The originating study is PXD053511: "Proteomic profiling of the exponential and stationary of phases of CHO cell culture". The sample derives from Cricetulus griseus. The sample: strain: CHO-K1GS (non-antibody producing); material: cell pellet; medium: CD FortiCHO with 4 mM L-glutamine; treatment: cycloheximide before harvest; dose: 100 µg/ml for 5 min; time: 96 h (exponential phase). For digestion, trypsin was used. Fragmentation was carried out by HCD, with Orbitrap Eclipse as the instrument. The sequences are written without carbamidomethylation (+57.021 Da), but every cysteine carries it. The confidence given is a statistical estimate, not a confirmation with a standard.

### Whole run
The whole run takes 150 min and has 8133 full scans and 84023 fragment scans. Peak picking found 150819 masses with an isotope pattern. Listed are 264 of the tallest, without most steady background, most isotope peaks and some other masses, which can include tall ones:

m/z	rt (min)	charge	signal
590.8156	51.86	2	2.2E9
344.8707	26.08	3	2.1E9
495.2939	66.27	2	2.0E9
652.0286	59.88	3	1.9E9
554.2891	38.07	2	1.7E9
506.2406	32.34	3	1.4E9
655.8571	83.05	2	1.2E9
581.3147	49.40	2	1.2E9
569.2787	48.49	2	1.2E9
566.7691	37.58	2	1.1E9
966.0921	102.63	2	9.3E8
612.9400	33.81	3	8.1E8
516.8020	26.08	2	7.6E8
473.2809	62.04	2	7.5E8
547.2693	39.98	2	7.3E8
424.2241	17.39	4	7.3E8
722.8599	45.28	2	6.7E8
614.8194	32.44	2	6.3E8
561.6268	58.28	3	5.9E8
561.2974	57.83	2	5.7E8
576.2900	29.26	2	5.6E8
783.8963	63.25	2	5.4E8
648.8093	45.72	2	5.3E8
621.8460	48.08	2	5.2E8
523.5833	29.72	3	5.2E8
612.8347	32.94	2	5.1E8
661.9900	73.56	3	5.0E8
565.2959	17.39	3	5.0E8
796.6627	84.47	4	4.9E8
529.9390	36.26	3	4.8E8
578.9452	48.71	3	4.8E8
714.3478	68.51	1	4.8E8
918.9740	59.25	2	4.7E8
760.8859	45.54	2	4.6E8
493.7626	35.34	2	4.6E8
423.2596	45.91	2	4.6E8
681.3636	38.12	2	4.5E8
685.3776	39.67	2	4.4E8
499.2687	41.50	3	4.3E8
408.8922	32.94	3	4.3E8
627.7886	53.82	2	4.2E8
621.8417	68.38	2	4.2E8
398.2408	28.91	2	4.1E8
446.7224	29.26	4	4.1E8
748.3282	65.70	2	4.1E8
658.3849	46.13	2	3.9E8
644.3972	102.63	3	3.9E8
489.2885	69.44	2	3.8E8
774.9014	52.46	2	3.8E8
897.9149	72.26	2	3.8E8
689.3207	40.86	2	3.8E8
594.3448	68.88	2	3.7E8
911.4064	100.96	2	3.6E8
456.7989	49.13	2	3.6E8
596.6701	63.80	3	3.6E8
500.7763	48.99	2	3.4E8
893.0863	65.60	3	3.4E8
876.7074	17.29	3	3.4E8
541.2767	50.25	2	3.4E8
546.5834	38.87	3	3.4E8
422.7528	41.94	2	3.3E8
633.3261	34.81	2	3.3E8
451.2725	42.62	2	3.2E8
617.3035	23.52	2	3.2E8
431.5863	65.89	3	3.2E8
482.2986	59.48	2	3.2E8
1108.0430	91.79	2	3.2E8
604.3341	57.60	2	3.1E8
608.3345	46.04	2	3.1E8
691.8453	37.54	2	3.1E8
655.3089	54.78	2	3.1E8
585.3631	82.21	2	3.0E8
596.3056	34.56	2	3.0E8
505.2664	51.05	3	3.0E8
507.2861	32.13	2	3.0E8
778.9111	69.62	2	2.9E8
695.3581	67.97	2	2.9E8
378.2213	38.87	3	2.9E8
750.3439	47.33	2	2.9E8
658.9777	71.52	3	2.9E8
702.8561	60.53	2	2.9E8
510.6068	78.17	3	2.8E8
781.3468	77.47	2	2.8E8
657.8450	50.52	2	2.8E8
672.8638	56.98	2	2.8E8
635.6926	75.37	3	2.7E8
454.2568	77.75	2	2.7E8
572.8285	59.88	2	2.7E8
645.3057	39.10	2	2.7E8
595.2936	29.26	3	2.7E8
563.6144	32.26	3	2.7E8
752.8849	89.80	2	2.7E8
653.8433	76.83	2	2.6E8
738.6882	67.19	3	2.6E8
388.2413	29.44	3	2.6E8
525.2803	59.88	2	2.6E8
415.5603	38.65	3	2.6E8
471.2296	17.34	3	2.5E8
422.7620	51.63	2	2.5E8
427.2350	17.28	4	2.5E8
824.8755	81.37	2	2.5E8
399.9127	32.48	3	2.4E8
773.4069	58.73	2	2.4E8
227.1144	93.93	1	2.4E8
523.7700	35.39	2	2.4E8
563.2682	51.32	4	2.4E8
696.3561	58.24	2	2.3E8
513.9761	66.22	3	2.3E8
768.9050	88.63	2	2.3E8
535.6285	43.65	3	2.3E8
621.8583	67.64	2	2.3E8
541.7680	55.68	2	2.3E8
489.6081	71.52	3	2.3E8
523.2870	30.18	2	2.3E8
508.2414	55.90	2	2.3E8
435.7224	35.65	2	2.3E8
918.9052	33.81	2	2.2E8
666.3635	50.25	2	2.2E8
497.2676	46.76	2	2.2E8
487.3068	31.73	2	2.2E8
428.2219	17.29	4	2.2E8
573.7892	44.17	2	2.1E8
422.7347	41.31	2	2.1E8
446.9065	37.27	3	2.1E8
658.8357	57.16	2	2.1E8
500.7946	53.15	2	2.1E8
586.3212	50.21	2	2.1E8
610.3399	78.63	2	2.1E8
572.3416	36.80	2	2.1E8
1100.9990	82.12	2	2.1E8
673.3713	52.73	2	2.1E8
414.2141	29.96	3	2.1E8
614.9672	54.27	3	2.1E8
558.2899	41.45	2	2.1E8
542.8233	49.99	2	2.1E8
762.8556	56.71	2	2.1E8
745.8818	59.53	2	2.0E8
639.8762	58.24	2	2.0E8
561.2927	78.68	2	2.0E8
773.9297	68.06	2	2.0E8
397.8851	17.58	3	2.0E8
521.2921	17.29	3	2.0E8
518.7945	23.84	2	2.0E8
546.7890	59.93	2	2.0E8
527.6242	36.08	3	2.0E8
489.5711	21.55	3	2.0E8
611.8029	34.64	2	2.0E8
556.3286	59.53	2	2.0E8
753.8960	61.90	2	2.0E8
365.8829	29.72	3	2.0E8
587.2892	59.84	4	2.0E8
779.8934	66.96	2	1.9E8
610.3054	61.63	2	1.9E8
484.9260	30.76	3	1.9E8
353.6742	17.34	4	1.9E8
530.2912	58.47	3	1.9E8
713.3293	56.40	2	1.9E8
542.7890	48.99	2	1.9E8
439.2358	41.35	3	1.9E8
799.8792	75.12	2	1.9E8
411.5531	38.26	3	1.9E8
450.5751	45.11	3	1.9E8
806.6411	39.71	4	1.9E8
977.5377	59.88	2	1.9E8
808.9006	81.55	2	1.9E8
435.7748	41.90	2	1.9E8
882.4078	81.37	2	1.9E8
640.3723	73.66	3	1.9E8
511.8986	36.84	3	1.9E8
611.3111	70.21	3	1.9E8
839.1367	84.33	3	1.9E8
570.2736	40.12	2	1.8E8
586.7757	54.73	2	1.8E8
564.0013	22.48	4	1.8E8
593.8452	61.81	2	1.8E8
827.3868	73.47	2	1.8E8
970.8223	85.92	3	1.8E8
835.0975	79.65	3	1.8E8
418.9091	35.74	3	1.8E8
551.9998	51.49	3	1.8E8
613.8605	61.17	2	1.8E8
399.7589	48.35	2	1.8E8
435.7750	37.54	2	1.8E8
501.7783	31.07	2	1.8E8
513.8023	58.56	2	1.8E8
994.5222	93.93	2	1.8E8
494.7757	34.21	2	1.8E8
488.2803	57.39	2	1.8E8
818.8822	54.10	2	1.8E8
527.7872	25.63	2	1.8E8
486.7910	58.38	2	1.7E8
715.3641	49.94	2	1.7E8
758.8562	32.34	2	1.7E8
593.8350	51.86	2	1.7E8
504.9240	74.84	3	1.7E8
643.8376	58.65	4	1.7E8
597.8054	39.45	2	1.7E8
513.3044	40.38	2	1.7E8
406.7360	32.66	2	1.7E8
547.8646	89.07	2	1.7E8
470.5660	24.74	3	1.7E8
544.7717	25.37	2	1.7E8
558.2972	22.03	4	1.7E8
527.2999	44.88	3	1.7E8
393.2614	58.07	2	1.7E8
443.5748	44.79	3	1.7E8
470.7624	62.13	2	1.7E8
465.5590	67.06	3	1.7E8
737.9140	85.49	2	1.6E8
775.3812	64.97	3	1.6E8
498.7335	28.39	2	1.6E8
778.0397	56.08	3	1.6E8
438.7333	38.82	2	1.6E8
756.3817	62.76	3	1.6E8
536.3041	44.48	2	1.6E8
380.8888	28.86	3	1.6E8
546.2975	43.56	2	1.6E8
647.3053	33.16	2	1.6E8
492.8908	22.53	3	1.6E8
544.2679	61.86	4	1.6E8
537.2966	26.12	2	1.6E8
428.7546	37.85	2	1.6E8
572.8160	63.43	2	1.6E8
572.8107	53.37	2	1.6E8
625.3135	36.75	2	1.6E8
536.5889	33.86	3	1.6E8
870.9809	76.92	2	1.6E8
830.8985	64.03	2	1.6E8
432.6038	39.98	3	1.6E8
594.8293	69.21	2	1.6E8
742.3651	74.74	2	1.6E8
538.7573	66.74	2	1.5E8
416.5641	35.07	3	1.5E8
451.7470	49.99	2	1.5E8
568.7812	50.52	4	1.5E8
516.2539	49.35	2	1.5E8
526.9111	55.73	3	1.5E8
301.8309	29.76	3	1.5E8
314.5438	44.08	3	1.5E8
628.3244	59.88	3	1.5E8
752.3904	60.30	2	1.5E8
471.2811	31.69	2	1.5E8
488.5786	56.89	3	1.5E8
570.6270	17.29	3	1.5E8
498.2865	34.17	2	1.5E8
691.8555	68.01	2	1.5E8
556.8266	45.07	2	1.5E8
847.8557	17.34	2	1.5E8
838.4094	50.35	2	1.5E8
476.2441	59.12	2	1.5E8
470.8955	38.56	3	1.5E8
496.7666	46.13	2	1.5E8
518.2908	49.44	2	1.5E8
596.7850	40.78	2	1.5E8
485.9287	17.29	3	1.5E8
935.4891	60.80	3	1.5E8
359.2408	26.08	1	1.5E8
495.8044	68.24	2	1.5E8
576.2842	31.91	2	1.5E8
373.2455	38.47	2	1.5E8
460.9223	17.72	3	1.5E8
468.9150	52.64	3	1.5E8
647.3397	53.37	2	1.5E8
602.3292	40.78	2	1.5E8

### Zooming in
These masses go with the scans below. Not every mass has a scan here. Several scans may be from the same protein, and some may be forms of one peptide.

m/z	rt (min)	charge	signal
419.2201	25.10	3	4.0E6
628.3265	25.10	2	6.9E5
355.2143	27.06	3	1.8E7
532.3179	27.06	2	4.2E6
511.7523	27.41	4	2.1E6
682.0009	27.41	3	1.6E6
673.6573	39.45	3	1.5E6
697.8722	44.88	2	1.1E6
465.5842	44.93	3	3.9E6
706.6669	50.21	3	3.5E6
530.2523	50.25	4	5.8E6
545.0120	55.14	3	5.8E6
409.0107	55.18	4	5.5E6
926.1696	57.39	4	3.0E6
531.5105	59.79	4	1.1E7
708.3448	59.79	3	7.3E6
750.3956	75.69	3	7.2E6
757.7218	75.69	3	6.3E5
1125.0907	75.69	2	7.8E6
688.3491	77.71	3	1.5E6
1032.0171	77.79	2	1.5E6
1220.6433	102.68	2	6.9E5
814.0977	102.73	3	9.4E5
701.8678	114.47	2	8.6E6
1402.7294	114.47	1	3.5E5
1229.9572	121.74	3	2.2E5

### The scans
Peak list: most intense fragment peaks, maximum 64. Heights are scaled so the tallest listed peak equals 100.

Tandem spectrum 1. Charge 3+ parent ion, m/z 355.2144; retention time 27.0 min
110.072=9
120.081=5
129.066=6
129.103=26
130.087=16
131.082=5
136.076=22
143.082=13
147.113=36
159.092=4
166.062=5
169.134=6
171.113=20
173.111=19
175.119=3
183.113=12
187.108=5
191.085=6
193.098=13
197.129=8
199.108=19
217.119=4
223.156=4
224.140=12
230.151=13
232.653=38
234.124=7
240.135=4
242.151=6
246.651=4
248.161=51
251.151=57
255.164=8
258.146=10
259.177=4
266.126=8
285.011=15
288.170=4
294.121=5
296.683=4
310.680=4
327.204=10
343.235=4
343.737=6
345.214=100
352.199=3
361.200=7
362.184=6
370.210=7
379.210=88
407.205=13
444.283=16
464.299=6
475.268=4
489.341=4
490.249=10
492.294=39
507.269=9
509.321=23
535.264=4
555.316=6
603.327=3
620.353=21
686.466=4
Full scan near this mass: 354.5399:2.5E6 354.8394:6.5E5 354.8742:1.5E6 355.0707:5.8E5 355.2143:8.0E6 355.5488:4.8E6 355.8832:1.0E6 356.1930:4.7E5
Interpreted peaks: y1 +K 147.113; y2 +T 248.161; y3 +P 345.214; y3++ 173.111; y4 +V 444.283; b2 +LH 251.151; b3 +Q 379.210; b4 +L 492.294; b4++ 246.651; b5 +Q 620.353; b5++ 310.680; y1-H2O 129.103; y1-NH3 130.087; y2-H2O 230.151; y3-H2O 327.204; y5-NH3 555.316; b3-H2O 361.200; b3-NH3 362.184; b4-NH3 475.268; b5-NH3 603.327; a2 223.156; a4 464.299; int(VP-CO) 169.134; int(PT-CO) 171.113; int(VP) 197.129; int(PT) 199.108; int(QL) 242.151; int(HQ) 266.126; int(QLQ) 370.210; int(HQLQ) 507.269; H immonium 110.072
Possible identities: {"LHQLQVPTK": 0.99}

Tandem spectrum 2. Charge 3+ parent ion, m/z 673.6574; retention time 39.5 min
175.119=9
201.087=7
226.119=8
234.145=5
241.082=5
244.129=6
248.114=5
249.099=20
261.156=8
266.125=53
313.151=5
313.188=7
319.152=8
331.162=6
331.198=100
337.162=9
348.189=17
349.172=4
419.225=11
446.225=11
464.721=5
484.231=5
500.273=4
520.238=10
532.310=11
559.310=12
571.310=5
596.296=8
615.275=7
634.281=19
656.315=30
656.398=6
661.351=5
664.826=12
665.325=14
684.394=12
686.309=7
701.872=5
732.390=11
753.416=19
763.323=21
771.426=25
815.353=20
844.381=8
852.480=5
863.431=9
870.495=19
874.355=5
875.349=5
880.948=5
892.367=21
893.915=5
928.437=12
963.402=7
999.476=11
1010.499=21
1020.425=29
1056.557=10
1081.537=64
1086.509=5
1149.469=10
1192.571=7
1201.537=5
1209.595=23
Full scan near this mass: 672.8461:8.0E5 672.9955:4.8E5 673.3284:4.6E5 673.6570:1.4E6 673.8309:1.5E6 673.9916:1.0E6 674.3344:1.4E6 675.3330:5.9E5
Interpreted peaks: y3 +SDK 349.172; y5 +GN 520.238; y6 +N 634.281; y7 +E 763.323; y8 +E 892.367; y9 +A 963.402; y10 +G 1020.425; y11 +E 1149.469; b4 500.273; b5 +A 571.310; b6 +L 684.394; b7 +S 771.426; b8 +V 870.495; b10 +EG 1056.557; y2-H2O 244.129; y3-H2O 331.162; y8-H2O 874.355; b7-H2O 753.416; b8-H2O 852.480; a6 656.398
Possible identities: {"KLEEALSVEGAEENGNSDK": 0.99}

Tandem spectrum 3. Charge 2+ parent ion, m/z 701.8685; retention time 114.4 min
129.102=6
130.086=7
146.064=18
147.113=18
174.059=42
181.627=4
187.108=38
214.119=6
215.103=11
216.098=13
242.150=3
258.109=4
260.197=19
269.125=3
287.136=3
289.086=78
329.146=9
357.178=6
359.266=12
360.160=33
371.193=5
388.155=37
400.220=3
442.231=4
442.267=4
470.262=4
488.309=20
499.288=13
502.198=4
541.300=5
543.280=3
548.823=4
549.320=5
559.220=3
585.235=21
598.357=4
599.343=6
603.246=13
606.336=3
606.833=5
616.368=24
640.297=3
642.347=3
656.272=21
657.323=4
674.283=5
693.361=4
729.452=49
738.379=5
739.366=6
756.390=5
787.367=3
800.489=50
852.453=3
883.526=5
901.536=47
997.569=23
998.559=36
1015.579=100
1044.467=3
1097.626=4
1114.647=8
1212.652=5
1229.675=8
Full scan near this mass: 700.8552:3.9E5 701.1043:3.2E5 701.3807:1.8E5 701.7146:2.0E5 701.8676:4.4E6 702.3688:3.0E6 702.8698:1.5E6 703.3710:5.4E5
Interpreted peaks: y1 +K 147.113; y2 +L 260.197; y3 +V 359.266; y4 +E 488.309; y5 +Q 616.368; y6 +L 729.452; y7 +A 800.489; y8 +T 901.536; y9 +N 1015.579; y10 +V 1114.647; y11 +D 1229.675; b1 +[+42.0106]-M 174.059; b2 +D 289.086; b3 +V 388.155; b4 +N 502.198; b5 +T 603.246; b6 +A 674.283; b7 +L 787.367; b9 +QE 1044.467; y1-H2O 129.102; y1-NH3 130.086; y5-H2O 598.357; y5-NH3 599.343; y8-H2O 883.526; y8-H2O++ 442.267; y9-H2O 997.569; y9-NH3 998.559; y9-H2O++ 499.288; y10-NH3 1097.626; y10-H2O++ 548.823; y10-NH3++ 549.320; y11-NH3 1212.652; y11-H2O++ 606.336; y11-NH3++ 606.833; b5-H2O 585.235; b6-H2O 656.272; a1 146.064; a3 360.160; parent-NH3++ 693.361; int(DV-CO) 187.108; int(VN) 214.119; int(DV) 215.103; int(NT) 216.098; int(LQ) 242.150; int(QE) 258.109; int(NTA-H2O) 269.125; int(NTA) 287.136; int(DVN) 329.146; int(QEV) 357.178; int(LQE) 371.193; int(NTAL) 400.220; int(ALQE) 442.231; int(LQEV) 470.262
Possible identities: {"[+42.0106]-MDVNTALQEVLK": 0.99}

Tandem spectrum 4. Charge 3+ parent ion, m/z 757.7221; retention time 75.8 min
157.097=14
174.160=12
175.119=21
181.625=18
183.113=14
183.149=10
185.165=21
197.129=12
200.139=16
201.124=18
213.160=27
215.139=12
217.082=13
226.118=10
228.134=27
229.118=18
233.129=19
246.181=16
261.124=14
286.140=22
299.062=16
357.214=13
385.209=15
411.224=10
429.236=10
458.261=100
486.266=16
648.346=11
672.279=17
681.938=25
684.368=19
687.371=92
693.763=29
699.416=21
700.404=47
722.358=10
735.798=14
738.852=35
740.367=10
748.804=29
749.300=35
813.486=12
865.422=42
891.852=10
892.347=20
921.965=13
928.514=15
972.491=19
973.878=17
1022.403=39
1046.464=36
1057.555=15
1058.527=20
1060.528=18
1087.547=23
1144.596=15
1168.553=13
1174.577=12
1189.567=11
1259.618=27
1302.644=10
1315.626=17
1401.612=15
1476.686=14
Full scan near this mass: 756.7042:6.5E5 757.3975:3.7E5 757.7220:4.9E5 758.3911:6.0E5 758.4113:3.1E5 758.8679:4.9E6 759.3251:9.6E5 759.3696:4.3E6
Interpreted peaks: y4 486.266; y6 +PT 684.368; y13 1476.686; y13++ 738.852; y16++ +GPV 865.422; y17++ +L 921.965; y18++ +T 972.491; b2 +LD 229.118; b4 +VT 429.236; b4-H2O 411.224; a2 201.124
Possible identities: {"LDVTLGPVPEVSETQPTPQNK with a sodium ion in place of a proton (+21.982 Da); the site is not settled": 0.40}

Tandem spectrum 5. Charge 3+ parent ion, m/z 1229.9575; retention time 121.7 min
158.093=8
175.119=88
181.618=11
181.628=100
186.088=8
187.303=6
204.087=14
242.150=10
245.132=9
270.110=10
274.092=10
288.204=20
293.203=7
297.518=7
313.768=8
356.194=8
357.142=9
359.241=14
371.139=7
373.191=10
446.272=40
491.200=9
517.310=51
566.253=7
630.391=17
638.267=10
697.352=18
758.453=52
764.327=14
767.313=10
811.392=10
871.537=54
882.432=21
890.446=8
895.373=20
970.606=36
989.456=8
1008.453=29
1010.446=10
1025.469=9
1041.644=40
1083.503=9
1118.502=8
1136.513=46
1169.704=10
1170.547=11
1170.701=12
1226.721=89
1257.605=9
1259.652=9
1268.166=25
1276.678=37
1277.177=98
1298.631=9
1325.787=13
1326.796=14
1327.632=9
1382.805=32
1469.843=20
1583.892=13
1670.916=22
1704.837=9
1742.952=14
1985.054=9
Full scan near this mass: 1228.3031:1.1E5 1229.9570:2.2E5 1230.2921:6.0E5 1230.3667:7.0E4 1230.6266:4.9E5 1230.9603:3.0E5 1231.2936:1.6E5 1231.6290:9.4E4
Interpreted peaks: y1 +R 175.119; y2 +L 288.204; y3 +A 359.241; y4 +S 446.272; y5 +A 517.310; y6 +I 630.391; y7 +Q 758.453; y8 +I 871.537; y9 +V 970.606; y10 +A 1041.644; y11 +Q 1169.704; y12 +G 1226.721; y13 +V 1325.787; y14 +G 1382.805; y15 +S 1469.843; y16 +N 1583.892; y17 +S 1670.916; y26++ 1276.678; b2 +ML 245.132; b4 +MD 491.200; b5 +F 638.267; b6 +E 767.313; b7 +Q 895.373; b8 +L 1008.453; b9 +Q 1136.513; y1-NH3 158.093; y26-NH3++ 1268.166; b9-H2O 1118.502; int(NA) 186.088; int(QL) 242.150; int(PGD) 270.110; int(IQN) 356.194; int(PGDS) 357.142; y11 13C 1170.701; y26++ 13C 1277.177; y13 13C 1326.796
Possible identities: {"MLMDFEQLQPGDSVIQNASNSGVGQAVIQIASALR": 0.99}

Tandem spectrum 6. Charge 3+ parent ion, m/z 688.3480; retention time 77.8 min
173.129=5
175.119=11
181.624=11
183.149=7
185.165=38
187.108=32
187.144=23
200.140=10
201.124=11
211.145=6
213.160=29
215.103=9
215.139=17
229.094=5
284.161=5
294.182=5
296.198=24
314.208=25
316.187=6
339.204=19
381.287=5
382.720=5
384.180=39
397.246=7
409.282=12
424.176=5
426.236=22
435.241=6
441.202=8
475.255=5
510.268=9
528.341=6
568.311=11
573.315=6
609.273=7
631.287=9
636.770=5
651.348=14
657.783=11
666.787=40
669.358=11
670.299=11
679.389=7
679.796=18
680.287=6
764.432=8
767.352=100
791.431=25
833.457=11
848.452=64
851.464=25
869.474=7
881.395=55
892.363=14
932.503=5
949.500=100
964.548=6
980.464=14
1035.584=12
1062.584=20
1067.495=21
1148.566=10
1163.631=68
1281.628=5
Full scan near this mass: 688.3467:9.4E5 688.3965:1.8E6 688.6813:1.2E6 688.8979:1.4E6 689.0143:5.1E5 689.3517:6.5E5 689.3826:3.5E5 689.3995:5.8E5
Interpreted peaks: y1 +R 175.119; y4 +TAY 510.268; y5 +C 670.299; y6 +P 767.352; y6++ 384.180; y7 +N 881.395; y7++ 441.202; y8 +V 980.464; y9 +S 1067.495; y11 +TL 1281.628; b2 +DV 215.103; a2 187.108; a3 284.161; int(PLQ) 339.204; int(PLQS) 426.236; int(PLQSAA) 568.311
Possible identities: {"DVPLQSAATLSVNPCTAYR": 0.99}
Probably co-isolated: IVTITGPTDAIFK, 2+, precursor 688.40. Ions: b2 213.160; y2 294.182; b3 314.208; b5 528.341; y7 791.431; y8 848.452; y9 949.500; y10 1062.584; y11 1163.631

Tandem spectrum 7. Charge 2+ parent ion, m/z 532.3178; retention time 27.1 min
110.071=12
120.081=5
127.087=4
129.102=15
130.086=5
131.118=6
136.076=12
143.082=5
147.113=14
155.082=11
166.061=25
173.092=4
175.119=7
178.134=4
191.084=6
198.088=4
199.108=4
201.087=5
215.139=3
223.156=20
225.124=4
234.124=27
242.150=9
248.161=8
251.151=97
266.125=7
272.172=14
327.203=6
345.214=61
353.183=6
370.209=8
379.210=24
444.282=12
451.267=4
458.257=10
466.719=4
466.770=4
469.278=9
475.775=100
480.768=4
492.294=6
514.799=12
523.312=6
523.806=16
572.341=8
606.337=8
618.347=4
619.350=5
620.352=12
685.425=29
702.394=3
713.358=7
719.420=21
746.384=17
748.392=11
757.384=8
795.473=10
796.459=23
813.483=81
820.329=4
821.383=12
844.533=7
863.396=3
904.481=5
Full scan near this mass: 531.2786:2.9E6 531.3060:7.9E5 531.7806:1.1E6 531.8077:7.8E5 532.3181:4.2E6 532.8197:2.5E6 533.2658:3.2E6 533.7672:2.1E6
Same neutral mass as scan 1, at another charge and at about the same time. The peaks in common include scan 1's b2, b3, b4, b5, y1, y2, y3 and y4.
Interpreted peaks: y1 +K 147.113; y2 +T 248.161; y3 +P 345.214; y4 +V 444.282; y5 +Q 572.341; y6 +L 685.425; y7 +Q 813.483; y8++ +H 475.775; b2 +LH 251.151; b3 +Q 379.210; b4 +L 492.294; b5 +Q 620.352; b6 +V 719.420; y1-H2O 129.102; y1-NH3 130.086; y3-H2O 327.203; y7-H2O 795.473; y7-NH3 796.459; y8-H2O++ 466.770; b6-NH3 702.394; a2 223.156; parent-H2O++ 523.312; parent-NH3++ 523.806; int(PT) 199.108; int(QL) 242.150; int(HQ) 266.125; int(QLQ) 370.209; int(QLQV) 469.278; H immonium 110.071
Possible identities: {"LHQLQVPTK": 0.99}

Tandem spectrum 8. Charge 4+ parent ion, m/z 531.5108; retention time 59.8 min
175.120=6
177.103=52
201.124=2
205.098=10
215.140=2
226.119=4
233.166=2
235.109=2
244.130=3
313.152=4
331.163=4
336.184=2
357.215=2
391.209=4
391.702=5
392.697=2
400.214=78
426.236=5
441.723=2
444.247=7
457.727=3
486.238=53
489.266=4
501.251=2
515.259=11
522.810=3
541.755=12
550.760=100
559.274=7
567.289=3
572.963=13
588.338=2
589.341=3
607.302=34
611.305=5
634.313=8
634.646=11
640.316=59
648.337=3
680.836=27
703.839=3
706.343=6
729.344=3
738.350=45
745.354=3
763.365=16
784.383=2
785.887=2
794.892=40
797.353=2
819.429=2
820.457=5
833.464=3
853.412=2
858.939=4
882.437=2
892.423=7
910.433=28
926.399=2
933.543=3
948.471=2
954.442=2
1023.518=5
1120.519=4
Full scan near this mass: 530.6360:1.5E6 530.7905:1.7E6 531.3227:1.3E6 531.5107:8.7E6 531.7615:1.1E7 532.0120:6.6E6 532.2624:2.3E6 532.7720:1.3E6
Interpreted peaks: y1 +R 175.120; y4 +PNE 515.259; y5++ +R 336.184; y6++ +Q 400.214; y7++ +D 457.727; y8++ +G 486.238; y9++ +E 550.760; y10++ +L 607.302; y11++ +F 680.836; y12++ +D 738.350; y13++ +L 794.892; y14++ +K 858.939; y14+++ 572.963; y15+++ +D 611.305; y16+++ +S 640.316; b2 +GF 205.098; b6 648.337; b7 +D 763.365; b8 +F 910.433; b9 +L 1023.518; b15++ 853.412; y6-H2O++ 391.209; y6-NH3++ 391.702; y8-NH3 954.442; y9-H2O++ 541.755; y12-H2O++ 729.344; y13-H2O++ 785.887; b7-H2O 745.354; b8-H2O 892.423; a2 177.103; a8 882.437; int(FS) 235.109; int(DK) 244.130; int(SDK-H2O) 313.152; int(SDK) 331.163; int(DKL) 357.215; int(SDKL) 444.247
Possible identities: {"GFSDKLDFLEGDQRPNER": 0.99}

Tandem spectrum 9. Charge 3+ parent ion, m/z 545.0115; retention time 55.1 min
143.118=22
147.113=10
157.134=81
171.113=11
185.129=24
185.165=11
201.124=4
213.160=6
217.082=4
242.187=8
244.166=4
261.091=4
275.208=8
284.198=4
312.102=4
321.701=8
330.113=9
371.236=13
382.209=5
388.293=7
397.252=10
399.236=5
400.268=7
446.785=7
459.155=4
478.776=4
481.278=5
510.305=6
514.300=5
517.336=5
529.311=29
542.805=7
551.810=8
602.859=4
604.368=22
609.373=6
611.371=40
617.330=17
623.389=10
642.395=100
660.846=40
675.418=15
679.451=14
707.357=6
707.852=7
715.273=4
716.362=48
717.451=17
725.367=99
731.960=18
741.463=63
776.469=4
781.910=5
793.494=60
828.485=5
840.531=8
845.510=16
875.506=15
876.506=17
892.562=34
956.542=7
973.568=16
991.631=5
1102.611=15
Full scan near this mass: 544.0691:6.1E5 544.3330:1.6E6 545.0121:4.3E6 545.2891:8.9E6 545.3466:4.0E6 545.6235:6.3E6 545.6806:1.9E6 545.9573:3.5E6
Interpreted peaks: y1 +K 147.113; y2 +P 244.166; y3 +R 400.268; y4 +E 529.311; y5 +L 642.395; y5++ 321.701; y6 +V 741.463; y6++ 371.236; y7 +V 840.531; y11++ 611.371; y12++ +K 675.418; y13++ +L 731.960; b2 +GL 171.113; b3 +L 284.198; b7 679.451; b8 +N 793.494; b8++ 397.252; b9 +V 892.562; b9++ 446.785; b10 +V 991.631; y11-NH3++ 602.859; b8-NH3 776.469; a2 143.118; int(VL-CO) 185.165; int(VL) 213.160; int(LK) 242.187; int(PGLN) 382.209; int(LER) 399.236; int(PGLNV) 481.278
Possible identities: {"GLLKPGLNVVLERPK": 0.99}
Probably co-isolated: AIESMEQQLSELKK, 3+, precursor 545.29. Ions: b2 185.129; y2 275.208; y3 388.293; y4 517.336; y5 604.368; y6 717.451; y7 845.510; y8 973.568; y9 1102.611

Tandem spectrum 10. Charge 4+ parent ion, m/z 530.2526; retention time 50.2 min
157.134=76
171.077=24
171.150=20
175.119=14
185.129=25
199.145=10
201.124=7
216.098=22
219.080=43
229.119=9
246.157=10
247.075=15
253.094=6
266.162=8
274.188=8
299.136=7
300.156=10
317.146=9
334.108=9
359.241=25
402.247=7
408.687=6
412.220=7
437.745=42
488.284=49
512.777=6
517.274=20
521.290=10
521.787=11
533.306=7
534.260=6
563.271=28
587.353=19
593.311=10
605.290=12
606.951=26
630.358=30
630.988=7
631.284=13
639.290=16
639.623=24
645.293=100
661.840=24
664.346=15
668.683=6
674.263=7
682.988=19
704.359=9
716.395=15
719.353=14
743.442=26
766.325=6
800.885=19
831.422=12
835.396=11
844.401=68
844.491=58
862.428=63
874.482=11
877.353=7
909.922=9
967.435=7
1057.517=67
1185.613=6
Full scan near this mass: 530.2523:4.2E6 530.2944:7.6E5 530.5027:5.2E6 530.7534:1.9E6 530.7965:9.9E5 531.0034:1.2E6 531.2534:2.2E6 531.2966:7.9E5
Interpreted peaks: y1 +R 175.119; y2 +A 246.157; y3 +L 359.241; y4 +E 488.284; y5 +V 587.353; y6 +E 716.395; y7 +D 831.422; y9 +PE 1057.517; y10 +K 1185.613; y10++ 593.311; y11++ +H 661.840; y12++ +D 719.353; y13++ +Y 800.885; y13+++ 534.260; y14++ +S 844.401; y14+++ 563.271; y15++ +M 909.922; y15+++ 606.951; y16++ +D 967.435; y16+++ 645.293; y17+++ +L 682.988; b2 +AL 185.129; b3 +D 300.156; b13++ 766.325; y14-H2O++ 835.396; a2 157.134; int(LD-CO) 201.124; int(MS) 219.080; int(LD) 229.119; int(DM) 247.075; int(DH) 253.094; int(HK) 266.162; int(DMS) 334.108
Possible identities: {"ALDMSYDHKPEDEVELAR": 0.99}

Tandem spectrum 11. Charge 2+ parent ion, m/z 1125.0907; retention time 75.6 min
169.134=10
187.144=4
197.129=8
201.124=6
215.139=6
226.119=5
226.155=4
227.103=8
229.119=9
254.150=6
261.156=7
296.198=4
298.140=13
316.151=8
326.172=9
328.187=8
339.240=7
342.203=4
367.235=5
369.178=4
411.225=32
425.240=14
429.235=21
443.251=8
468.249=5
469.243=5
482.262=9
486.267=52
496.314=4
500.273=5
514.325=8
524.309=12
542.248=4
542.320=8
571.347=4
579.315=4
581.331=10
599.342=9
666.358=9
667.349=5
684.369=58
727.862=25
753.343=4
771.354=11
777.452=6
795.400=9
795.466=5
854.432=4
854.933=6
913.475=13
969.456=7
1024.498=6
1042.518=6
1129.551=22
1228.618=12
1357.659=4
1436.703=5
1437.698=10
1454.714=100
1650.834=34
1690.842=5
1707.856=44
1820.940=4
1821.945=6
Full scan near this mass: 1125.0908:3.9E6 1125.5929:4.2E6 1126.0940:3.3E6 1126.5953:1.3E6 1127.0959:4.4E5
Interpreted peaks: y2 +NK 261.156; y4 +PQ 486.267; y6 +PT 684.369; y8 +TQ 913.475; y9 +E 1042.518; y10 +S 1129.551; y11 +V 1228.618; y12 +E 1357.659; y13 +P 1454.714; y13++ 727.862; y15 +PV 1650.834; y16 +G 1707.856; y16++ 854.432; y17 +L 1820.940; b2 +LD 229.119; b3 +V 328.187; b4 +T 429.235; b5 +L 542.320; b6 +G 599.342; b8 +PV 795.466; y4-NH3 469.243; y6-H2O 666.358; y7-NH3 795.400; y9-H2O 1024.498; y13-H2O 1436.703; y13-NH3 1437.698; y16-NH3 1690.842; b4-H2O 411.225; b5-H2O 524.309; b6-H2O 581.331; b8-H2O 777.452; a2 201.124; a5 514.325; a6 571.347; int(PV-CO) 169.134; int(TL-CO) 187.144; int(PV) 197.129; int(TL) 215.139; int(QP) 226.119; int(PE) 227.103; int(GPV) 254.150; int(DVT-H2O) 298.140; int(DVT) 316.151; int(VPE) 326.172; int(LGPV) 367.235; int(VPEV) 425.240; int(PEVSE) 542.248; y16++ 13C 854.933; y17 13C 1821.945
Possible identities: {"LDVTLGPVPEVSETQPTPQNK": 0.99}

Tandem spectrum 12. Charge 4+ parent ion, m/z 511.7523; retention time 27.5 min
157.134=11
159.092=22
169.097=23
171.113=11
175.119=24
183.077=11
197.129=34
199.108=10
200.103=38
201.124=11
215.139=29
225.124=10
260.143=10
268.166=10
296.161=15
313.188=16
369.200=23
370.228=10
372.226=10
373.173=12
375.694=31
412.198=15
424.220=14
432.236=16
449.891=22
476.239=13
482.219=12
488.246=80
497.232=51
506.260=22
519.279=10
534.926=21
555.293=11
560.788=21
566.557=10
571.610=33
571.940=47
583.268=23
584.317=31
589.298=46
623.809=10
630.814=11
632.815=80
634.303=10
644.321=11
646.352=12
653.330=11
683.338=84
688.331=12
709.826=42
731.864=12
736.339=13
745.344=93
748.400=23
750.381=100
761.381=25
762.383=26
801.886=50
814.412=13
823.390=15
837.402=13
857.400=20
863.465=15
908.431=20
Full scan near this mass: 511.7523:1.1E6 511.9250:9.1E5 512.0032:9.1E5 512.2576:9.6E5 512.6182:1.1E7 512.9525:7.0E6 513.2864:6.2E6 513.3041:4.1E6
Interpreted peaks: y4 519.279; y4++ 260.143; y5 +D 634.303; y12++ 709.826; y13++ +A 745.344; y13+++ 497.232; y14++ +I 801.886; y14+++ 534.926; y6-H2O++ 373.173; y13-H2O++ 736.339; y15-NH3++ 857.400; b2-H2O 225.124; b3-H2O 296.161; b4-H2O 424.220; b12-NH3++ 632.815; a2 215.139; int(LAQ) 313.188
Possible identities: {"ELAQIAGRPTEDEDDKEK": 0.90}
Probably co-isolated: APTSGGAELPFHGHR, 3+, precursor 511.92. Ions: b2 169.097; y1 175.119; y3 369.200; y4 506.260; y5 653.330; y6 750.381; y7 863.465

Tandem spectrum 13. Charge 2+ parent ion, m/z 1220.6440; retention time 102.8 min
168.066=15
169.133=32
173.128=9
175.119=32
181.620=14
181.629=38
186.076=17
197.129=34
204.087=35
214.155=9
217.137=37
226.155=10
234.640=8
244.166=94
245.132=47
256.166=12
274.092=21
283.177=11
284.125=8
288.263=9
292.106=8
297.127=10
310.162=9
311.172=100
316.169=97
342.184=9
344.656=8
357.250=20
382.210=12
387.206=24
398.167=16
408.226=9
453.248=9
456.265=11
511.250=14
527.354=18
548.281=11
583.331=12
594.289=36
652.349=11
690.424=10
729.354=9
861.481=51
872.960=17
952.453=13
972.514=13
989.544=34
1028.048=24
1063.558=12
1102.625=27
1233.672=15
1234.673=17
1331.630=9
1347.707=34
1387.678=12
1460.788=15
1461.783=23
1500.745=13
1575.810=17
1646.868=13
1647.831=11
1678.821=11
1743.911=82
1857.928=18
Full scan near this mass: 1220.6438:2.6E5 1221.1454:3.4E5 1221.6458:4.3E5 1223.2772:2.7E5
Interpreted peaks: y2 +PK 244.166; y3 +L 357.250; y5 +GL 527.354; y6 +Y 690.424; y8 +GN 861.481; y9 +Q 989.544; y10 +I 1102.625; y11 +M 1233.672; y12 +N 1347.707; y13 +I 1460.788; y14 +D 1575.810; y15 +A 1646.868; y16 +P 1743.911; b2 +ML 245.132; b3 +A 316.169; b4 +A 387.206; b6 +PV 583.331; y2-H2O 226.155; y9-NH3 972.514; a2 217.137; int(PV-CO) 169.133; int(PV) 197.129; int(LAA) 256.166; int(PAD) 284.125; int(PVN) 311.172; int(APVN) 382.210; int(NPAD) 398.167; int(PVNP) 408.226; int(PADIN) 511.250; int(PVNPAD) 594.289; y11 13C 1234.673; y13 13C 1461.783
Possible identities: {"MLAAPVNPADINMIQGNYGLLPK": 0.99}

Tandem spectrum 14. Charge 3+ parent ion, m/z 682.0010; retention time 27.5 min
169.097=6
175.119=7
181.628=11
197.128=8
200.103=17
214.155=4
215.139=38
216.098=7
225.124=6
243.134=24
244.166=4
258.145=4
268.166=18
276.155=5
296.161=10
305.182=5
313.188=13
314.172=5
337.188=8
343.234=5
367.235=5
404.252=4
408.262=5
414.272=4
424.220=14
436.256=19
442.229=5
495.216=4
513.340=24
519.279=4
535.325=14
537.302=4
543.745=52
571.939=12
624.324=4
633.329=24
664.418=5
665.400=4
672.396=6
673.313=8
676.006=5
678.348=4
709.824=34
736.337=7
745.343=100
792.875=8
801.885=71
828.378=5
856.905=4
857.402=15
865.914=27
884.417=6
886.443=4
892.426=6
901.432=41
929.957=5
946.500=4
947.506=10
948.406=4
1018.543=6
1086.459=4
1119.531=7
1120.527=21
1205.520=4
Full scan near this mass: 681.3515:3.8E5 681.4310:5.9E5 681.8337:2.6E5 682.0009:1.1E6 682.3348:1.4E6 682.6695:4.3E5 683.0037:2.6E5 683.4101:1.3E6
The same neutral mass as scan 12, at another charge and at about the same time. Recurring here: scan 12's y4, y12++, y13++ and y14++.
Interpreted peaks: y2 +EK 276.155; y3 +K 404.252; y4 +D 519.279; y10 1205.520; y12++ +GR 709.824; y13++ +A 745.343; y14++ +I 801.885; y15++ +Q 865.914; y16++ +A 901.432; b2 +EL 243.134; b3 +A 314.172; b4 +Q 442.229; y2-H2O 258.145; y13-H2O++ 736.337; y14-H2O++ 792.875; y15-H2O++ 856.905; y15-NH3++ 857.402; y16-H2O++ 892.426; b2-H2O 225.124; b3-H2O 296.161; b4-H2O 424.220; b5-H2O 537.302; a2 215.139; int(AQ) 200.103; int(LAQ) 313.188
Possible identities: {"ELAQIAGRPTEDEDDKEK": 0.99}

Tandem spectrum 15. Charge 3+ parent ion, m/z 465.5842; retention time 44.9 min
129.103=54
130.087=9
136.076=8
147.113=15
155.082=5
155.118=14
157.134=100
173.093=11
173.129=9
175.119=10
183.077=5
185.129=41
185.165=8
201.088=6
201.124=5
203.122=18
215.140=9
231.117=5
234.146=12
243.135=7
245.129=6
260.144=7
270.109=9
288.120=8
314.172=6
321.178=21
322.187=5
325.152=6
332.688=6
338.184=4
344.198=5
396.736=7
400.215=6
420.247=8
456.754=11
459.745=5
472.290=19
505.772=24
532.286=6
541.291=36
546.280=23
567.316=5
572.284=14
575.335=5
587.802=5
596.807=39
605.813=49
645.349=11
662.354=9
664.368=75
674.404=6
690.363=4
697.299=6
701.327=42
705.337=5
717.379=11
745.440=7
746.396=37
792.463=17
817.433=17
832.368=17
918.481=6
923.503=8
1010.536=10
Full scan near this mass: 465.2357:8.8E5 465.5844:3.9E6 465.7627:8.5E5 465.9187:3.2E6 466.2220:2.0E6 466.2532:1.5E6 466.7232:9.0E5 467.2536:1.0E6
Interpreted peaks: y1 +K 147.113; y2 +S 234.146; y3 +S 321.178; y4 +V 420.247; y5 +F 567.316; y6 +P 664.368; y6++ 332.688; y7 +K 792.463; y7++ 396.736; y8 +M 923.503; y9 +S 1010.536; y9++ 505.772; y10++ +A 541.291; y11++ +E 605.813; y12++ +L 662.354; b2 +AL 185.129; b3 +E 314.172; y1-H2O 129.103; y1-NH3 130.087; y10-H2O++ 532.286; y11-H2O++ 596.807; a2 157.134; int(EA-CO) 173.093; int(EA-H2O) 183.077; int(EA) 201.088; int(LE-CO) 215.140; int(LE) 243.135; int(PF) 245.129; int(MK) 260.144; int(EAS-H2O) 270.109; int(EAS) 288.120; int(PFV) 344.198; int(KPFV) 472.290
Possible identities: {"ALEASMKPFVSSK": 0.99}
Probably co-isolated: LATVNWAR, 2+, precursor 465.76. Ions: y1 175.119; y4 546.280; y5 645.349; y6 746.396; y7 817.433

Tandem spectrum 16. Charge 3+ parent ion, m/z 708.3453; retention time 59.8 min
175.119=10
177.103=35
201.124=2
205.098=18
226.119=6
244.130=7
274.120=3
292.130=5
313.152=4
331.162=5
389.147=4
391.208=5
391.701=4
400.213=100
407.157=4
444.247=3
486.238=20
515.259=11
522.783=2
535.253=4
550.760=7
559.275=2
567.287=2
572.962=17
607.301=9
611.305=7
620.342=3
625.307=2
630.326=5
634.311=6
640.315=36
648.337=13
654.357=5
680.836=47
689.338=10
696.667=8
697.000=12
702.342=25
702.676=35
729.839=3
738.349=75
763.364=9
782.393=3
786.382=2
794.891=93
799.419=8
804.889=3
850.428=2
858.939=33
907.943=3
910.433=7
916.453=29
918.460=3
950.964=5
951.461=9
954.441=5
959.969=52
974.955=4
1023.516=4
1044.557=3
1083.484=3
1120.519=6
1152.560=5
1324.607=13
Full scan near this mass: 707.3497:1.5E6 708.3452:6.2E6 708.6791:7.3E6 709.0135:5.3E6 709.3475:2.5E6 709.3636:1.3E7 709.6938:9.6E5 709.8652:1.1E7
Same neutral mass as scan 8, at another charge and at about the same time. Shared peaks include that scan's y9++, y10++, y11++, y12++, y13++, y14++, y15+++ and y16+++.
Interpreted peaks: y1 +R 175.119; y4 +PNE 515.259; y6 +QR 799.419; y6++ 400.213; y8++ +GD 486.238; y9++ +E 550.760; y10++ +L 607.301; y11++ +F 680.836; y12++ +D 738.349; y13++ +L 794.891; y14++ +K 858.939; y15++ +D 916.453; y15+++ 611.305; y16++ +S 959.969; y16+++ 640.315; y17+++ +F 689.338; b2 +GF 205.098; b3 +S 292.130; b4 +D 407.157; b5 +K 535.253; b6 +L 648.337; b7 +D 763.364; b8 +F 910.433; b9 +L 1023.516; b10 +E 1152.560; b12 +GD 1324.607; b14++ +QR 804.889; b17++ +PNE 974.955; y6-NH3 782.393; y6-H2O++ 391.208; y6-NH3++ 391.701; y8-NH3 954.441; y9-NH3 1083.484; y12-NH3++ 729.839; y13-NH3++ 786.382; y14-NH3++ 850.428; y15-NH3++ 907.943; y16-H2O++ 950.964; y16-NH3++ 951.461; b3-H2O 274.120; b4-H2O 389.147; b6-H2O 630.326; a2 177.103; a6 620.342; parent-H2O+++ 702.342; parent-NH3+++ 702.676; int(DK) 244.130; int(SDK-H2O) 313.152; int(SDK) 331.162; int(SDKL) 444.247
Possible identities: {"GFSDKLDFLEGDQRPNER": 0.99}

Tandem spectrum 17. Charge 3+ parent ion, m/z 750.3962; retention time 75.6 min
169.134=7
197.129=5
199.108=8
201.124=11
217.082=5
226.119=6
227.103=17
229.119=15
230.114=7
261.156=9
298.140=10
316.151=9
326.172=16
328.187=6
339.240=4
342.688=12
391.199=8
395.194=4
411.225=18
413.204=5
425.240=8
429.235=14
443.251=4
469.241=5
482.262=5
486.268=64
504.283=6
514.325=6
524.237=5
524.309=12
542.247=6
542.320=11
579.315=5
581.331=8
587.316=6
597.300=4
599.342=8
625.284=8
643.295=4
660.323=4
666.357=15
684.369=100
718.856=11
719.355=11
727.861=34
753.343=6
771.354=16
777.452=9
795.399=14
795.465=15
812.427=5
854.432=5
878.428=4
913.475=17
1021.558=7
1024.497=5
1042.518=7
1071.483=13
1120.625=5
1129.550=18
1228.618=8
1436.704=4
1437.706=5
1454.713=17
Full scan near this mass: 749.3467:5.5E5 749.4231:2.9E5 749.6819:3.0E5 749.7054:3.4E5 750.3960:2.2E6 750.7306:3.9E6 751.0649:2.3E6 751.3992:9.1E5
Same neutral mass as scan 11, in a different charge state and at about the same time. Recurring here: scan 11's y6, y8, y9, y10, y11, y13, y13++ and y16++.
Interpreted peaks: y2 +NK 261.156; y4 +PQ 486.268; y5 +T 587.316; y6 +P 684.369; y6++ 342.688; y7 +Q 812.427; y8 +T 913.475; y9 +E 1042.518; y10 +S 1129.550; y11 +V 1228.618; y13 +PE 1454.713; y13++ 727.861; y16++ +GPV 854.432; b2 +LD 229.119; b3 +V 328.187; b4 +T 429.235; b5 +L 542.320; b6 +G 599.342; b8 +PV 795.465; b10 +PE 1021.558; b11 +V 1120.625; y4-NH3 469.241; y6-H2O 666.357; y7-NH3 795.399; y13-H2O 1436.704; y13-H2O++ 718.856; y13-NH3++ 719.355; b4-H2O 411.225; b5-H2O 524.309; b6-H2O 581.331; b8-H2O 777.452; a2 201.124; a5 514.325; int(PV-CO) 169.134; int(PV) 197.129; int(PT) 199.108; int(SE) 217.082; int(QP) 226.119; int(PE) 227.103; int(TQ) 230.114; int(DVT-H2O) 298.140; int(DVT) 316.151; int(VPE) 326.172; int(PEVS) 413.204; int(VPEV) 425.240; int(PEVSE) 542.247; int(PEVSET) 643.295; y13-H2O 13C 1437.706
Possible identities: {"LDVTLGPVPEVSETQPTPQNK": 0.99}

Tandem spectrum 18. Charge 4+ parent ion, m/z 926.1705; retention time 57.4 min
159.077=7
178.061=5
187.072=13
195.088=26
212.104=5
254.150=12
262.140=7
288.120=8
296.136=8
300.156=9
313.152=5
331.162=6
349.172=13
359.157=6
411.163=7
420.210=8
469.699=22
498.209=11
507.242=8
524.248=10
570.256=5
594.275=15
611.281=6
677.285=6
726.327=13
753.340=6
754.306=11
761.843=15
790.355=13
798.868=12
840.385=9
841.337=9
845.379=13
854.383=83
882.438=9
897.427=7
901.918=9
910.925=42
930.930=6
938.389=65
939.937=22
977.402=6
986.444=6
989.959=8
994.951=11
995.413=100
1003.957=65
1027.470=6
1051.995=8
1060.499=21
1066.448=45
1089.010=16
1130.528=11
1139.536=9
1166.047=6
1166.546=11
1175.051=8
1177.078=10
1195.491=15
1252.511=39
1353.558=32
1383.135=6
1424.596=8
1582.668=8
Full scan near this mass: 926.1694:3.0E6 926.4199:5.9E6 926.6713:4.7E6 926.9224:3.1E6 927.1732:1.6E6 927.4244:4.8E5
Interpreted peaks: y2 +DK 262.140; y3 +S 349.172; y4 +A 420.210; y5 +S 507.242; y6 +S 594.275; y7 +C 754.306; y8 +S 841.337; y9 +P 938.389; y9++ 469.699; y10 +G 995.413; y10++ 498.209; y11 +A 1066.448; y12 +E 1195.491; y13 +G 1252.511; y14 +T 1353.558; y14++ 677.285; y15 +A 1424.596; y17 +GT 1582.668; b2 +GH 195.088; b3 +T 296.136; b4 +D 411.163; b5 +L 524.248; b6 +S 611.281; b10 1027.470; b14++ 726.327; b15++ +A 761.843; b16++ +G 790.355; b17++ +Q 854.383; b18++ +I 910.925; b20++ +GE 1003.957; b21++ +L 1060.499; b22++ +G 1089.010; b23++ +T 1139.536; b24++ +A 1175.051; y3-H2O 331.162; y10-H2O 977.402; b17-H2O++ 845.379; b18-H2O++ 901.918; b19-NH3++ 930.930; b20-H2O++ 994.951; b21-NH3++ 1051.995; b23-H2O++ 1130.528; b24-H2O++ 1166.047; b24-NH3++ 1166.546; int(GT) 159.077; int(GE) 187.072; int(GTE) 288.120; int(IGE) 300.156; int(AGPS) 313.152; int(GTEA) 359.157
Possible identities: {"GHTDLSSSLEHGTEAGQIGELGTATGEAGPSCSSASDK": 0.99}

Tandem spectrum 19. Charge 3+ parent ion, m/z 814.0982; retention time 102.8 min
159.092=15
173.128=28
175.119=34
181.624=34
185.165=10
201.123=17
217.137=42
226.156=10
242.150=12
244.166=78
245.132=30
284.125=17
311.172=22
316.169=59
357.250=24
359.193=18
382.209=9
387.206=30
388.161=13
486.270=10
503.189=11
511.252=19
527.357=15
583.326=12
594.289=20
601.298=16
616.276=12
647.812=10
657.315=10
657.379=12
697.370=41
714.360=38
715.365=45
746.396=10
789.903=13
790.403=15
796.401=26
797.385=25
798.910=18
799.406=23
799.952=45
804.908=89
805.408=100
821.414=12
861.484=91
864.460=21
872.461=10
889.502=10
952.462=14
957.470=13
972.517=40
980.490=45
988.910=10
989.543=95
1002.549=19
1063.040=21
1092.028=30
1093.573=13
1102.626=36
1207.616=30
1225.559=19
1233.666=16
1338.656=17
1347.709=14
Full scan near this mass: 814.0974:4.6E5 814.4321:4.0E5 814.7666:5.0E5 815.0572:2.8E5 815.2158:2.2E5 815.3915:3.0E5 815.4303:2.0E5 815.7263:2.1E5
The same neutral mass as scan 13, in a different charge state and at about the same time. The peaks in common include scan 13's y2, y3, y5, y8, y9, y10, y11 and y12.
Interpreted peaks: y2 +PK 244.166; y3 +L 357.250; y5 +GL 527.357; y8 +GNY 861.484; y9 +Q 989.543; y10 +I 1102.626; y11 +M 1233.666; y12 +N 1347.709; y16++ 872.461; b2 +ML 245.132; b3 +A 316.169; b4 +A 387.206; b6 +PV 583.326; b7 +N 697.370; b10 +PAD 980.490; b11 +I 1093.573; b12 +N 1207.616; b13 +M 1338.656; y2-H2O 226.156; y9-NH3 972.517; a2 217.137; int(IQ) 242.150; int(PAD) 284.125; int(PVN) 311.172; int(APVN) 382.209; int(PADIN) 511.252; int(PVNPAD) 594.289
Possible identities: {"MLAAPVNPADINMIQGNYGLLPK": 0.99}

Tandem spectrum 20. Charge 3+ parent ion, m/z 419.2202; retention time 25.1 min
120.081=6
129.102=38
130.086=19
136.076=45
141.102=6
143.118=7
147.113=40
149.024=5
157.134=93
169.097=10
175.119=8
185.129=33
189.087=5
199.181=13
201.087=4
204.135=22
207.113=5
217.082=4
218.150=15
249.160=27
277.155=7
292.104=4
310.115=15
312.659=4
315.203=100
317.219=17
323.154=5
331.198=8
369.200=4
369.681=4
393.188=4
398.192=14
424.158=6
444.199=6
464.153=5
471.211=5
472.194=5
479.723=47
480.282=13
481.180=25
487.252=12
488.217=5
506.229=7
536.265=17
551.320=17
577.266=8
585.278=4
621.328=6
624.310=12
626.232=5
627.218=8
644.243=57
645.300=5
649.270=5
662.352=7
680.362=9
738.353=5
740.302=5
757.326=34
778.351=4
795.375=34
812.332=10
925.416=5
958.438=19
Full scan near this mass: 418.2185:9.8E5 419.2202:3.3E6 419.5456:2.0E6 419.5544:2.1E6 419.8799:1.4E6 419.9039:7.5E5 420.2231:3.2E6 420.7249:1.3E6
Interpreted peaks: y1 +K 147.113; y2 +A 218.150; y3 +P 315.203; y5 +GD 487.252; y6 +H 624.310; y6++ 312.659; y7 +N 738.353; y7++ 369.681; y8 +G 795.375; y8++ 398.192; y9 +Y 958.438; y9++ 479.723; y10++ +I 536.265; b2 +AL 185.129; y1-H2O 129.102; y1-NH3 130.086; y8-NH3 778.351; y9-NH3++ 471.211; a2 157.134; int(PA-CO) 141.102; int(PA) 169.097; int(IY-CO) 249.160; int(IY) 277.155; int(HGD) 310.115; int(NHGD) 424.158; int(YGNH) 472.194; Y immonium 136.076
Possible identities: {"ALIYGNHGDPAK": 0.99}
Probably co-isolated: M[+15.9949]KETAEAYLGK, 3+, precursor 419.55. Ions: y2 204.135; y3 317.219; y4 480.282; b4 506.229; y5 551.320; b5 577.266; y6 680.362

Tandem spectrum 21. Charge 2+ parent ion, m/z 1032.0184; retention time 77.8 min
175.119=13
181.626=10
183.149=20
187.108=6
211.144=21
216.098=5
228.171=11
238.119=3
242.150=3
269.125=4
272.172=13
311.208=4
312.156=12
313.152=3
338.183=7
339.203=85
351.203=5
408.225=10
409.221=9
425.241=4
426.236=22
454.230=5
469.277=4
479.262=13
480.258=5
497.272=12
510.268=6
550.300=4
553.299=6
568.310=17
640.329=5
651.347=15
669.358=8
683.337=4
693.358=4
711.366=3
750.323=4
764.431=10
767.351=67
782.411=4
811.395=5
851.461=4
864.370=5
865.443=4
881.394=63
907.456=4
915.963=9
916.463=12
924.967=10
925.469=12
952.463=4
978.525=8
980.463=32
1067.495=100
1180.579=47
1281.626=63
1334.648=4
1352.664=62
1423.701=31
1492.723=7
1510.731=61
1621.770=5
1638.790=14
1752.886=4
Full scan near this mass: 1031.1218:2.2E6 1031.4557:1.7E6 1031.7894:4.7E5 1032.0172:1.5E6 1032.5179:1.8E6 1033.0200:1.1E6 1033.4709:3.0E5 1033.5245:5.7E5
The same neutral mass as scan 6, in a different charge state and at about the same time. The peaks in common include scan 6's y1, y4, y6, y7, y8, y9 and y11.
Interpreted peaks: y1 +R 175.119; y2 +Y 338.183; y3 +A 409.221; y4 +T 510.268; y6 +PC 767.351; y7 +N 881.394; y8 +V 980.463; y9 +S 1067.495; y10 +L 1180.579; y11 +T 1281.626; y12 +A 1352.664; y13 +A 1423.701; y14 +S 1510.731; y15 +Q 1638.790; y17++ +PL 924.967; b3 +DVP 312.156; b4 +L 425.241; b5 +Q 553.299; b6 +S 640.329; b7 +A 711.366; b8 +A 782.411; y6-NH3 750.323; y7-NH3 864.370; y12-H2O 1334.648; y14-H2O 1492.723; y15-NH3 1621.770; y17-H2O++ 915.963; y17-NH3++ 916.463; b7-H2O 693.358; b9-H2O 865.443; b10-H2O 978.525; a2 187.108; int(PL-CO) 183.149; int(PL) 211.144; int(QS) 216.098; int(LQ) 242.150; int(PLQ) 339.203; int(PLQS) 426.236; int(PLQSA) 497.272; int(PLQSAA) 568.310; y17++ 13C 925.469
Possible identities: {"DVPLQSAATLSVNPCTAYR": 0.99}

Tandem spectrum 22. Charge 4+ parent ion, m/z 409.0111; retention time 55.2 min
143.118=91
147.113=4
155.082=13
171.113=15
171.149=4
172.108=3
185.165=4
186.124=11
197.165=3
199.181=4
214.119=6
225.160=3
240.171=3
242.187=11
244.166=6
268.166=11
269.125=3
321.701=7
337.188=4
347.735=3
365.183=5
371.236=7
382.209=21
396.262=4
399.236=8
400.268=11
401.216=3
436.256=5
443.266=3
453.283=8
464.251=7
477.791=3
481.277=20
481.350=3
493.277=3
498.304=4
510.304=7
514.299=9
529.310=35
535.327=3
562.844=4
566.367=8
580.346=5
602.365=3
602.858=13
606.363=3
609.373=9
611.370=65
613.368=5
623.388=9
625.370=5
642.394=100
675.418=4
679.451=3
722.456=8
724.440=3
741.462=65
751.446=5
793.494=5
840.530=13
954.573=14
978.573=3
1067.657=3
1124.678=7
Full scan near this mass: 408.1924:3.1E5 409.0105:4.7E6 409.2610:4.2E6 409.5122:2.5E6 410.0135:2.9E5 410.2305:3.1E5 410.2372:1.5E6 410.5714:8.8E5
The same neutral mass as scan 9, at another charge and at about the same time. The peaks in common include that scan's y4, y5, y5++, y6, y6++, y7, y11++ and y12++.
Interpreted peaks: y1 +K 147.113; y2 +P 244.166; y3 +R 400.268; y4 +E 529.310; y5 +L 642.394; y5++ 321.701; y6 +V 741.462; y6++ 371.236; y7 +V 840.530; y8 +N 954.573; y8++ 477.791; y9 +L 1067.657; y10 +G 1124.678; y10++ 562.844; y11++ +P 611.370; y12++ +K 675.418; b2 +GL 171.113; b6 566.367; b7 +L 679.451; b8 +N 793.494; y5-NH3 625.370; y6-NH3 724.440; y11-H2O++ 602.365; y11-NH3++ 602.858; a2 143.118; int(PG) 155.082; int(NV-CO) 186.124; int(NV) 214.119; int(LK) 242.187; int(PGL) 268.166; int(PGLN) 382.209; int(LKPG) 396.262; int(LER) 399.236; int(PGLNV) 481.277; int(VLER) 498.304; int(PGLNVV) 580.346
Possible identities: {"GLLKPGLNVVLERPK": 0.99}

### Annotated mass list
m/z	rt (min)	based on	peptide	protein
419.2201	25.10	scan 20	ALIYGNHGDPAK	Mecr
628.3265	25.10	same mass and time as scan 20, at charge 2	ALIYGNHGDPAK	Mecr
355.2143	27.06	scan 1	LHQLQVPTK	Ebna1bp2
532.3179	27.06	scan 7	LHQLQVPTK	Ebna1bp2
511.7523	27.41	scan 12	ELAQIAGRPTEDEDDKEK	Ppm1g
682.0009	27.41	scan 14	ELAQIAGRPTEDEDDKEK	Ppm1g
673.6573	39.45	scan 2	KLEEALSVEGAEENGNSDK	Ppm1g
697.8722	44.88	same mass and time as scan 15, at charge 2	ALEASMKPFVSSK	Mecr
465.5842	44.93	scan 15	ALEASMKPFVSSK	Mecr
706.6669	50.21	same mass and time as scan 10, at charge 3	ALDMSYDHKPEDEVELAR	Ppm1g
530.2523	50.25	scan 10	ALDMSYDHKPEDEVELAR	Ppm1g
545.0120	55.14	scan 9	GLLKPGLNVVLERPK	Ebna1bp2
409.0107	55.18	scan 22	GLLKPGLNVVLERPK	Ebna1bp2
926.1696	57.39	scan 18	GHTDLSSSLEHGTEAGQIGELGTATGEAGPSCSSASDK	Ppm1g
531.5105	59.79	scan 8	GFSDKLDFLEGDQRPNER	Ebna1bp2
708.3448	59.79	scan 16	GFSDKLDFLEGDQRPNER	Ebna1bp2
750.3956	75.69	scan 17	LDVTLGPVPEVSETQPTPQNK	Ebna1bp2
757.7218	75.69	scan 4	LDVTLGPVPEVSETQPTPQNK and a sodium ion in place of a proton (+21.982 Da), position not fixed by the fragments (only a guess)	Ebna1bp2, if the peptide is right
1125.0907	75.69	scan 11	LDVTLGPVPEVSETQPTPQNK	Ebna1bp2
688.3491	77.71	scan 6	DVPLQSAATLSVNPCTAYR	Mecr
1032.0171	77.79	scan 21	DVPLQSAATLSVNPCTAYR	Mecr
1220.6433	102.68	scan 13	MLAAPVNPADINMIQGNYGLLPK	Mecr
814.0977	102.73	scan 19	MLAAPVNPADINMIQGNYGLLPK	Mecr
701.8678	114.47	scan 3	[+42.0106]-MDVNTALQEVLK	Rps12
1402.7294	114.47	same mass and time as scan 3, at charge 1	[+42.0106]-MDVNTALQEVLK	Rps12
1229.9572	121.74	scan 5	MLMDFEQLQPGDSVIQNASNSGVGQAVIQIASALR	Mecr

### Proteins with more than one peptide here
- Scans 1, 7, 8, 9, 11, 16, 17 and 22: 4 peptides of EBNA1 binding protein 2 (Ebna1bp2, G3HFH8). These scans cover residues 30-44, 70-90, 123-131 and 205-222 of its 306 residues. Scan 4 may belong here too.
- Scans 2, 10, 12, 14 and 18: 4 peptides of Protein phosphatase 1G (Ppm1g, A0A8C2ME51). These scans cover residues 113-130, 210-247, 364-381 and 526-544 of its 550 residues.
- Scans 5, 6, 13, 15, 19, 20 and 21: 5 peptides of Enoyl-[acyl-carrier-protein] reductase, mitochondrial (Mecr, G3H1X7). These scans cover residues 45-56, 77-99, 155-208 and 356-368 of its 373 residues.